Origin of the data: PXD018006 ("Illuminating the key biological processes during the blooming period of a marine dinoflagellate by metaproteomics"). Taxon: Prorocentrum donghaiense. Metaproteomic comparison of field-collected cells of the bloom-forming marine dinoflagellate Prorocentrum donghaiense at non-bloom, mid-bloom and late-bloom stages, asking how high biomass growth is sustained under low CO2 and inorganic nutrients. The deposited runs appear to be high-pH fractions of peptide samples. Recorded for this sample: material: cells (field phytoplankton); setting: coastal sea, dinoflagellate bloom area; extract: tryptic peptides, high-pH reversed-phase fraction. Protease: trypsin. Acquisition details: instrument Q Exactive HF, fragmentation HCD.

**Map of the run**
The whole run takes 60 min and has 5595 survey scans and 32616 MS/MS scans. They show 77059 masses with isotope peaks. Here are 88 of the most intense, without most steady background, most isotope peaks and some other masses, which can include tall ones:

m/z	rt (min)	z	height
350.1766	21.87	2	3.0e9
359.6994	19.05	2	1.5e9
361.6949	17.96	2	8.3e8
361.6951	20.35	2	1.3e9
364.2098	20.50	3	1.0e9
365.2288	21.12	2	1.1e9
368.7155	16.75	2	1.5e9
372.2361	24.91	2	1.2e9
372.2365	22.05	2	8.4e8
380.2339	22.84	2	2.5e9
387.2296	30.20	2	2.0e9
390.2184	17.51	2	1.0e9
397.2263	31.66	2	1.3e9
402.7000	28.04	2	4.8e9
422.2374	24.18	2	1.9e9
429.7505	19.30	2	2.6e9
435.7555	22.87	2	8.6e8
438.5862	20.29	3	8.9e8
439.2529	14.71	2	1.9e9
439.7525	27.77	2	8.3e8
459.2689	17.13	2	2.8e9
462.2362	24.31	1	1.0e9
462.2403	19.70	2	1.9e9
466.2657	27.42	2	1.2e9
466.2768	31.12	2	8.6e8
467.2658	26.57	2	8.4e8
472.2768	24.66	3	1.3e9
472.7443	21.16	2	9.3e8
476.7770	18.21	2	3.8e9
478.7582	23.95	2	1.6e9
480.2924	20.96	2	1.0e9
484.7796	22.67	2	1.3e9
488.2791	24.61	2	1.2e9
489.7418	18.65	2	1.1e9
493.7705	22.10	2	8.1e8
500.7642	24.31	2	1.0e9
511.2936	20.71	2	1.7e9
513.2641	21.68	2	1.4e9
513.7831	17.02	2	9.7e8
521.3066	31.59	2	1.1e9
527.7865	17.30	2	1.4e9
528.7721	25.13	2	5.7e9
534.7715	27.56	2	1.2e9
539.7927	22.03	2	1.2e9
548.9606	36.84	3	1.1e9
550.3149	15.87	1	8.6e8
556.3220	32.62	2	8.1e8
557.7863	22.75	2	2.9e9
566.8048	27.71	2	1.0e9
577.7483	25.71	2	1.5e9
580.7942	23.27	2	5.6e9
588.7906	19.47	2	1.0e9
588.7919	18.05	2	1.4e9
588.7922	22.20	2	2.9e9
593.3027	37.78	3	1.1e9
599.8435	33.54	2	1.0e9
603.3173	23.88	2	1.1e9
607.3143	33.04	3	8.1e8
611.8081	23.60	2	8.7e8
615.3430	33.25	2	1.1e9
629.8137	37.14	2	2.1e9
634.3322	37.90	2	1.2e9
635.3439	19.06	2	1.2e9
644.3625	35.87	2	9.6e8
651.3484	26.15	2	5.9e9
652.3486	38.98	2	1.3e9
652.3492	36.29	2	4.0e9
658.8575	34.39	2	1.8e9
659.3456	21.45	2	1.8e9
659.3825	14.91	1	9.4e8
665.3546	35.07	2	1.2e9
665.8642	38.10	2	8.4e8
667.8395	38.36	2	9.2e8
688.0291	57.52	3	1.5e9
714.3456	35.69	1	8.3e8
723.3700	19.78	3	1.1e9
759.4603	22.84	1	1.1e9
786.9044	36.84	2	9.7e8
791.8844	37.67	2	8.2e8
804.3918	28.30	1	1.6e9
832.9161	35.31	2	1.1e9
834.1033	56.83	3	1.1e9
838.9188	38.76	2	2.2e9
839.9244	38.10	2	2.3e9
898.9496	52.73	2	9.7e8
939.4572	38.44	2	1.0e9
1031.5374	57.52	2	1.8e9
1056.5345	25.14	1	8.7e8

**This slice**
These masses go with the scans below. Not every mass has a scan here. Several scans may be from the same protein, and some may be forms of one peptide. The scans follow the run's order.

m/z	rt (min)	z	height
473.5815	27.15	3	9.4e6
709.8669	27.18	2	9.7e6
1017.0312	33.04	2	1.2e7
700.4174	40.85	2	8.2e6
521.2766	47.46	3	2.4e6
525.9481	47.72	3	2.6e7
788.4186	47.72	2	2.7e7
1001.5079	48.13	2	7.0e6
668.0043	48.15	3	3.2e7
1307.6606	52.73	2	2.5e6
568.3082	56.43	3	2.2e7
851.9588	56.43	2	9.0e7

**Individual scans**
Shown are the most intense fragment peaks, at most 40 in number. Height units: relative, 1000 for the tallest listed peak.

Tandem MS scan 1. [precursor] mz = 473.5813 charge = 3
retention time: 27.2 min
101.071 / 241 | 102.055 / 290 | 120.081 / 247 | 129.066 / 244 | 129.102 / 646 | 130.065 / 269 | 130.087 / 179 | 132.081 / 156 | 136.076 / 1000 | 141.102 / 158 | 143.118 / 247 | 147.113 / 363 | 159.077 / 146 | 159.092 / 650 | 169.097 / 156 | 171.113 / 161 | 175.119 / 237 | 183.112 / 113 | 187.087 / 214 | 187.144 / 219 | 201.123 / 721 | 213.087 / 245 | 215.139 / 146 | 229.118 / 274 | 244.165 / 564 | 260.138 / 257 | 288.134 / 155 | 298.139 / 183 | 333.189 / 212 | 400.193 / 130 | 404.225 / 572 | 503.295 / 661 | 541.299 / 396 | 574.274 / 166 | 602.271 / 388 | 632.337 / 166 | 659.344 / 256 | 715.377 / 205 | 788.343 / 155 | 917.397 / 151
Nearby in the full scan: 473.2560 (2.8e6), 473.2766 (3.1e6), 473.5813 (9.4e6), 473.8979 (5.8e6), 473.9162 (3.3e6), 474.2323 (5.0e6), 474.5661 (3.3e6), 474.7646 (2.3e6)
Suggested sequence: KGFAVPDYPAEPK
Confidence in the match: very strong
Other possibilities: none
Annotation:
immonium E	102.055
immonium F	120.081
y1-18	129.102
y1-17	130.087
immonium Y	136.076
y1	147.113
b2-17	169.097
y2	244.165
internal-PAE	298.139
b3	333.189
b4	404.225
b5	503.295
y5	541.299
b7	715.377

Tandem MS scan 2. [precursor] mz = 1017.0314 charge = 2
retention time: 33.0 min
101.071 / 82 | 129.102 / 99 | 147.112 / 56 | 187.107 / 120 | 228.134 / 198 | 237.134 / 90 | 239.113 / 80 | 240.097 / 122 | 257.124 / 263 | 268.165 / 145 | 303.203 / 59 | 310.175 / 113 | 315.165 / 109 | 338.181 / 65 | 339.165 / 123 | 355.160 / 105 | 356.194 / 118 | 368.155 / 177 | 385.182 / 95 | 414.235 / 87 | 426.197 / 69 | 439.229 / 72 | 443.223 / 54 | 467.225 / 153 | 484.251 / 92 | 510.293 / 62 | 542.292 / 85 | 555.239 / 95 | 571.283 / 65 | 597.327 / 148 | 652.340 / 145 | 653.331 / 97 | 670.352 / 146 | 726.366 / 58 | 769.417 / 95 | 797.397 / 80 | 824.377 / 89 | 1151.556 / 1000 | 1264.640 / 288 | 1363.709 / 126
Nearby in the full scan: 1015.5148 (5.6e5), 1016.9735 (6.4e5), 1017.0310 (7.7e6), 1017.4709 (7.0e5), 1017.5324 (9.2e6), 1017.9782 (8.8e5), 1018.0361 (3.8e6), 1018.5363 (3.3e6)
Suggested sequence: VSVQQQVIPEQAESSIYK
Confidence in the match: very strong
Other possibilities: none
Annotation:
immonium Q	101.071
y1-18	129.102
y1	147.112
b2	187.107
internal-VQ	228.134
internal-QQ	257.124
b3-18	268.165
y2	310.175
internal-SVQ	315.165
internal-PEQ	355.160
internal-VQQ	356.194
internal-QQQ	385.182
b4	414.235
internal-PEQA	426.197
internal-SVQQ	443.223
internal-VQQQ	484.251
y4	510.293
b5	542.292
internal-PEQAE	555.239
y5	597.327
b6-18	652.340
b6	670.352
y6	726.366
b7	769.417
y7	797.397
y10	1151.556
y11	1264.640
y12	1363.709

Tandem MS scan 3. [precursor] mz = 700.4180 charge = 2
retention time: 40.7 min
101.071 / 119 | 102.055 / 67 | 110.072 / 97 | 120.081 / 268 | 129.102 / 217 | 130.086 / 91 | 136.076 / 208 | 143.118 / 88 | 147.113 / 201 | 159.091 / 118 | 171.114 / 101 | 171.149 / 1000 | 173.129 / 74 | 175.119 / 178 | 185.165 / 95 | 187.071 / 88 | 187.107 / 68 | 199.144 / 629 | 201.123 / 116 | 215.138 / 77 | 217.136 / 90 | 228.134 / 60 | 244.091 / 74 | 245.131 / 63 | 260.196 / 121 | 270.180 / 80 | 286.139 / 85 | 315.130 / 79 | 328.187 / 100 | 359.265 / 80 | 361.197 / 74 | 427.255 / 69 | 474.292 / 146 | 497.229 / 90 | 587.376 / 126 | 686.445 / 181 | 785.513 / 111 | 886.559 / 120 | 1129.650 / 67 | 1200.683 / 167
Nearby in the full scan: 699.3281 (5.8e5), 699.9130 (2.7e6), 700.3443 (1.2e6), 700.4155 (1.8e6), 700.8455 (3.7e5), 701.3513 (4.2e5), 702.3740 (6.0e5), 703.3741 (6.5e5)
Suggested sequence: VVADQTVVIDVLK with an M+1 precursor
Confidence in the match: very strong
Other possibilities: none
Annotation:
immonium Q	101.071
y1-18	129.102
y1-17	130.086
internal-VA-28	143.118
y1	147.113
internal-VA	171.114
a2	171.149
internal-TV-28	173.129
internal-AD	187.071
b2	199.144
internal-TV	201.123
internal-DQ	244.091
y2	260.196
b3	270.180
internal-VAD	286.139
internal-ADQ	315.130
internal-VID	328.187
y3	359.265
internal-VVID	427.255
y4	474.292
y5	587.376
y6	686.445
y7	785.513
y8	886.559
y10	1129.650
y11	1200.683

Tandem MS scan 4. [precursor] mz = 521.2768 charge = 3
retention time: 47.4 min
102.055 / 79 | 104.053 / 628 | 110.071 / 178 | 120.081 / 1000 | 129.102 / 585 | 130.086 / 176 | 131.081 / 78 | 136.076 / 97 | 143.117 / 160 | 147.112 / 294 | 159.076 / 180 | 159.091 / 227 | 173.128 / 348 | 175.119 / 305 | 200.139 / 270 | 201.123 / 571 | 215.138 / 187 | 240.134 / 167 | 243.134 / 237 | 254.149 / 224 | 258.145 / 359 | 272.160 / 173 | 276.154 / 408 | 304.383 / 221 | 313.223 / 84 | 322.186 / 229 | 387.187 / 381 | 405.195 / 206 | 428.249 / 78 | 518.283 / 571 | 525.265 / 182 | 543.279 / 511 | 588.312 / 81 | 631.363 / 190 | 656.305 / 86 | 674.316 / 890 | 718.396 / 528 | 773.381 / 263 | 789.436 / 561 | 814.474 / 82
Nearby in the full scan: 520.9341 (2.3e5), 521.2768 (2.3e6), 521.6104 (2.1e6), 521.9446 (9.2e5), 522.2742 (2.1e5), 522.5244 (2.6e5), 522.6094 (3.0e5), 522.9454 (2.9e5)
Suggested sequence: KAIDDMVASLLEEK
Confidence in the match: very strong
Other possibilities: none
Annotation:
immonium E	102.055
immonium M	104.053
y1-18	129.102
y1-17	130.086
internal-AS-28	131.081
y1	147.112
internal-AS	159.076
internal-SL-28	173.128
b2	200.139
internal-SL	201.123
internal-LE-28	215.138
internal-LE	243.134
internal-ASL-18	254.149
y2-18	258.145
internal-ASL	272.160
y2	276.154
b3	313.223
y3-18	387.187
y3	405.195
b4	428.249
y4	518.283
b5-18	525.265
b5	543.279
y5	631.363
b6-18	656.305
b6	674.316
y6	718.396
b7	773.381
y7	789.436

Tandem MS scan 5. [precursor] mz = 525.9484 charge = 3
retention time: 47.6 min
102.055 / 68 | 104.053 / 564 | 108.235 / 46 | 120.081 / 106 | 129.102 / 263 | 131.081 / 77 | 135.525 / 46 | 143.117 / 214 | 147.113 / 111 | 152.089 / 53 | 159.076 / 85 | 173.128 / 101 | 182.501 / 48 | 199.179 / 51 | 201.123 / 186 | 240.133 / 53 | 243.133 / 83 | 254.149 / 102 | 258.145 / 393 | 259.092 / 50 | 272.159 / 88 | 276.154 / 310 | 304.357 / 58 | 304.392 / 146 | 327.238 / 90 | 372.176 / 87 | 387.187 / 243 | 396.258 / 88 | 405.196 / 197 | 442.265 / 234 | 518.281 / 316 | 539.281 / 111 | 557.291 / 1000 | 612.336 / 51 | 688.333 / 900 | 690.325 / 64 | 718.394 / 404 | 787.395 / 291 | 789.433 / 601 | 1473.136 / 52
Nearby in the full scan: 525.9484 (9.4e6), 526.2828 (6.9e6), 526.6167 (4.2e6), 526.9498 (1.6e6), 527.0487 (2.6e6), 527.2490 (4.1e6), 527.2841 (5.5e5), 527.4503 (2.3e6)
Against scan 4, this peptide measures about 14.01 Da heavier. The peaks in common include that scan's y1, y2, y3, y4, y6 and y7. Moved by the same mass: that scan's b3 to 327.238, b4 to 442.265, b5 to 557.291, b6 to 688.333, b7 to 787.395.
Suggested sequence: K(+14.02)AIDDMVASLLEEK
Confidence in the match: strong
Other possibilities: none
Annotation:
immonium E	102.055
immonium M	104.053
y1-18	129.102
internal-AS-28	131.081
y1	147.113
internal-AS	159.076
internal-SL-28	173.128
internal-SL	201.123
internal-LE	243.133
internal-ASL-18	254.149
y2-18	258.145
internal-EE	259.092
internal-ASL	272.159
y2	276.154
b3	327.238
internal-LEE	372.176
y3-18	387.187
y3	405.196
b4	442.265
y4	518.281
b5-18	539.281
b5	557.291
b6	688.333
y6	718.394
b7	787.395
y7	789.433

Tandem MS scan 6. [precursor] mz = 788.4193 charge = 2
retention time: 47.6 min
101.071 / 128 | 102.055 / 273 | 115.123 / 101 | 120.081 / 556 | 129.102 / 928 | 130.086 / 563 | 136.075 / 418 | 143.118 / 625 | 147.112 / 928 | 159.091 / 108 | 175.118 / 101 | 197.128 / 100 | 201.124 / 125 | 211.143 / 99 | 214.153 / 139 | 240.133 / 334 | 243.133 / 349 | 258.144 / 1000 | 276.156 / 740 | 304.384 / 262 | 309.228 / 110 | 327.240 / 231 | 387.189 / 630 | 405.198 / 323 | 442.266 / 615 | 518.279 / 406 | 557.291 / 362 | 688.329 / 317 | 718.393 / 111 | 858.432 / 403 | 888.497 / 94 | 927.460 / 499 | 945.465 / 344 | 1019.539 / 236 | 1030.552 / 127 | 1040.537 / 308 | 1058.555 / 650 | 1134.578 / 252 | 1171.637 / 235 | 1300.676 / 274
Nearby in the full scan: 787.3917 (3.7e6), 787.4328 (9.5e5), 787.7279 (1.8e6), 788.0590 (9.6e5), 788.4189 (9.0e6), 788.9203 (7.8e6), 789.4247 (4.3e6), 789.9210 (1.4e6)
Same neutral mass as scan 5, at another charge and at about the same time. Recurring here: scan 5's b4, b5, b6, y1, y2, y3, y4 and y6.
Suggested sequence: K(+14.02)AIDDMVASLLEEK
Confidence in the match: strong
Other possibilities: none
Annotation:
immonium E	102.055
a1	115.123
y1-18	129.102
y1-17	130.086
y1	147.112
b2-17	197.128
internal-SL	201.124
b2	214.153
internal-LE	243.133
y2-18	258.144
y2	276.156
b3-18	309.228
b3	327.240
y3-18	387.189
y3	405.198
b4	442.266
y4	518.279
b5	557.291
b6	688.329
y6	718.393
b8	858.432
y8	888.497
b9-18	927.460
b9	945.465
y9	1019.539
a10	1030.552
b10-18	1040.537
b10	1058.555
y10	1134.578
b11	1171.637
b12	1300.676

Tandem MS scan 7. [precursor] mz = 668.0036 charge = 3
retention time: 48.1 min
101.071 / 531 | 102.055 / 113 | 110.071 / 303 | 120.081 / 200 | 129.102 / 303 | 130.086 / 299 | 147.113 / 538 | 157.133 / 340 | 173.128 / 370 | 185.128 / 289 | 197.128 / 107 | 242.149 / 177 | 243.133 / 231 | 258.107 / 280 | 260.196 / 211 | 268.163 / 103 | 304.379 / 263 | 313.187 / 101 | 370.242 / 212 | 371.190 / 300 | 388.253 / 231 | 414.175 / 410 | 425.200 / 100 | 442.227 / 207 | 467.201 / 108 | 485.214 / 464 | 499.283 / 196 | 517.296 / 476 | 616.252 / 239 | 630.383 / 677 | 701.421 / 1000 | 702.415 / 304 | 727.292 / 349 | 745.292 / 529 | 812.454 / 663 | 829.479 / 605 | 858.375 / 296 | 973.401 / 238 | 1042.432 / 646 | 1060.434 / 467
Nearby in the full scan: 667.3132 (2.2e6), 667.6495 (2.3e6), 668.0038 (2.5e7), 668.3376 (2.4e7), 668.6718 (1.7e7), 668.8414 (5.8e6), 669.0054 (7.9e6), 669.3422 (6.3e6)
Suggested sequence: unassigned

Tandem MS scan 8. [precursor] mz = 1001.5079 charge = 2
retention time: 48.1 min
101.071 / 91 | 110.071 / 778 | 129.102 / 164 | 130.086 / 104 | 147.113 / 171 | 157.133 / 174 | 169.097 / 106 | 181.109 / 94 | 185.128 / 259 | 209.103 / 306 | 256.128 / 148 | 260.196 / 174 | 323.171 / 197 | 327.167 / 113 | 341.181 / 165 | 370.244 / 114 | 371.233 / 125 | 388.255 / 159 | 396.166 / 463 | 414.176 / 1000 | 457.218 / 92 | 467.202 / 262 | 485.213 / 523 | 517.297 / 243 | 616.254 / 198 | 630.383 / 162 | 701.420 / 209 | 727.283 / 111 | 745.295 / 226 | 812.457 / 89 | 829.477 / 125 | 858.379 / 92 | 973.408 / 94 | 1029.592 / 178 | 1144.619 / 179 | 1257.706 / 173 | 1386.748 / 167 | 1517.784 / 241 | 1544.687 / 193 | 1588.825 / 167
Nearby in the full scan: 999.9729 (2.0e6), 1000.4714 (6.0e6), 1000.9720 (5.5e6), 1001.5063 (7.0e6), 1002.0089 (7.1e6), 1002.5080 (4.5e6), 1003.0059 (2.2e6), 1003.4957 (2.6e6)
Suggested sequence: unidentified

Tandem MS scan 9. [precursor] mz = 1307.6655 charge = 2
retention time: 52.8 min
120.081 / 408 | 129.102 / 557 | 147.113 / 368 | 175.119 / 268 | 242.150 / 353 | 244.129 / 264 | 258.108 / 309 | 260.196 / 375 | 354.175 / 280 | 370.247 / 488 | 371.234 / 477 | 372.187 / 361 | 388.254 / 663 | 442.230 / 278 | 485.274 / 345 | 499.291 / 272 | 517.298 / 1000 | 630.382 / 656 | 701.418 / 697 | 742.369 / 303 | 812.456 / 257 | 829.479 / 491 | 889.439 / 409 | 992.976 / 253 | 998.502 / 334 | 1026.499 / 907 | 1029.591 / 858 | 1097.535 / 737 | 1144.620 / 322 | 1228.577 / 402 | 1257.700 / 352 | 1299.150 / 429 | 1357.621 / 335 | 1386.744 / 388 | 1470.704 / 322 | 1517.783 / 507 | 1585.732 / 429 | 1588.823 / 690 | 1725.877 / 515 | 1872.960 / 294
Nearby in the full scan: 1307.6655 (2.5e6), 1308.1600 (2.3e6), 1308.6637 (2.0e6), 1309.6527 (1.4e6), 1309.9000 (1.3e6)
Suggested sequence: unidentified

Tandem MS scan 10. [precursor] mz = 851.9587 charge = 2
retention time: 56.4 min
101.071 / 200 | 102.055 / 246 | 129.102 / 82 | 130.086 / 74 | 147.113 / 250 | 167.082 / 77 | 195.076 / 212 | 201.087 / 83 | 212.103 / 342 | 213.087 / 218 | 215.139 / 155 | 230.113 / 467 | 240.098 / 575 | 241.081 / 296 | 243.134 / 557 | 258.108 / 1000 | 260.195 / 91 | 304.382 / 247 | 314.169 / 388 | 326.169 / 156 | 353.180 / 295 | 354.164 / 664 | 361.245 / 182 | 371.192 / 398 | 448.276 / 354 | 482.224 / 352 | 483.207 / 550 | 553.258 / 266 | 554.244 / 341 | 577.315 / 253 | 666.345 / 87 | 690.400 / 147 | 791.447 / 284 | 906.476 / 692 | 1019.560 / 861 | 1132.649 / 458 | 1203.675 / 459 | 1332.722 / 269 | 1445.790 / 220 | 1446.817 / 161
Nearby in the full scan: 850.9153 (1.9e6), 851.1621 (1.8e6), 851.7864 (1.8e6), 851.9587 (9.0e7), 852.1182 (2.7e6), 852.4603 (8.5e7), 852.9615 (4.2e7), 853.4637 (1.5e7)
Suggested sequence: QELLAQ(+0.98)IDTLESTIK
Confidence in the match: strong
Other possibilities: none
Annotation:
a1	101.071
immonium E	102.055
y1-18	129.102
y1-17	130.086
y1	147.113
internal-AQ(+0.98)	201.087
internal-TL	215.139
a2	230.113
b2-18	240.098
b2-17	241.081
internal-EL	243.134
b2	258.108
y2	260.195
internal-LAQ(+0.98)	314.169
b3-18	353.180
b3-17	354.164
y3	361.245
b3	371.192
y4	448.276
y5	577.315
b6-18	666.345
y6	690.400
y7	791.447
y8	906.476
y9	1019.560
y12	1332.722
y13	1445.790

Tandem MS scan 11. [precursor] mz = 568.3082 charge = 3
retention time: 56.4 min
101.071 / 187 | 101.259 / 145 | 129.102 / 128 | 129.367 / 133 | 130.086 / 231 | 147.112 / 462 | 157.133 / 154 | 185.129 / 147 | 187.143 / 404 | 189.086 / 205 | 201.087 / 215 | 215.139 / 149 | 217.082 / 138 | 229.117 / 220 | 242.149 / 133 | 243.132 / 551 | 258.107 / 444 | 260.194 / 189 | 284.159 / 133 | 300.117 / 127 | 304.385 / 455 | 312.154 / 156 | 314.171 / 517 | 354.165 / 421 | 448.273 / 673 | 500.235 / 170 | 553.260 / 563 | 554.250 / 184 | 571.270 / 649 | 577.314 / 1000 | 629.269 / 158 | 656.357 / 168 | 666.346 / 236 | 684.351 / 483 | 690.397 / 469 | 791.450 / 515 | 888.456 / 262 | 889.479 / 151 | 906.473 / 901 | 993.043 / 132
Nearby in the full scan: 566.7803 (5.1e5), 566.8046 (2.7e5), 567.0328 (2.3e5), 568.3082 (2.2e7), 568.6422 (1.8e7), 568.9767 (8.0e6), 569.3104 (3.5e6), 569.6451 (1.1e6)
Same neutral mass as scan 10, at another charge and at about the same time. The peaks in common include scan 10's b2, y1, y2, y4, y5, y6, y7 and y8.
Suggested sequence: QELLAQ(+0.98)IDTLESTIK
Confidence in the match: strong
Other possibilities: Q(+0.98)ELLAQIDTLESTIK (very weak)
Annotation under the best match:
a1	101.071
y1-18	129.102
y1-17	130.086
y1	147.112
internal-LA-28	157.133
internal-LA	185.129
internal-TL-28	187.143
internal-ST	189.086
internal-AQ(+0.98)	201.087
internal-TL	215.139
internal-DT	217.082
internal-ID	229.117
internal-EL	243.132
b2	258.107
y2	260.194
internal-LAQ(+0.98)	314.171
b3-17	354.165
y4	448.273
y5	577.314
a6	656.357
b6-18	666.346
b6	684.351
y6	690.397
y7	791.450
y8-18	888.456
y8	906.473

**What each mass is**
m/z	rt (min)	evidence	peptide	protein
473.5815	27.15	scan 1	KGFAVPDYPAEPK	EF-hand domain-containing protein (A0ABN9T379)
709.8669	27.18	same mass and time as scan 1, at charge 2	KGFAVPDYPAEPK	EF-hand domain-containing protein (A0ABN9T379)
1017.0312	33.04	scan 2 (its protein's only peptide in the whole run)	VSVQQQVIPEQAESSIYK	Band 7 domain-containing protein (A0ABN9T3A1) (rests on one peptide)
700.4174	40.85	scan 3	VVADQTVVIDVLK with an M+1 precursor	Uncharacterized protein (A0ABN9VT98)
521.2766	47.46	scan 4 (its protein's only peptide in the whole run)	KAIDDMVASLLEEK	Cytochrome b5 heme-binding domain-containing protein (A0ABN9R4H5) (rests on one peptide)
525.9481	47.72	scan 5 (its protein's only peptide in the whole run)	K(+14.02)AIDDMVASLLEEK	Cytochrome b5 heme-binding domain-containing protein (A0ABN9R4H5) (rests on one peptide)
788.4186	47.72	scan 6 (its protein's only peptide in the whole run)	K(+14.02)AIDDMVASLLEEK	Cytochrome b5 heme-binding domain-containing protein (A0ABN9R4H5) (rests on one peptide)
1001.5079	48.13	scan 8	unlabelled	-
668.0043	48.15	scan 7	unlabelled	-
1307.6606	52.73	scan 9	unlabelled	-
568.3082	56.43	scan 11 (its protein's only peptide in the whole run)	QELLAQ(+0.98)IDTLESTIK	Cytochrome b5 heme-binding domain-containing protein (A0ABN9R4H5) (rests on one peptide)
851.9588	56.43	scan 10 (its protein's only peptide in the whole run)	QELLAQ(+0.98)IDTLESTIK	Cytochrome b5 heme-binding domain-containing protein (A0ABN9R4H5) (rests on one peptide)

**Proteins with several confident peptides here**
- Scans 4, 5, 6, 10 and 11: 2 peptides of Cytochrome b5 heme-binding domain-containing protein (PCOR1329_LOCUS17516, A0ABN9R4H5, Prorocentrum cordatum). These scans cover residues 400-413 and 442-456 of its 1688 residues.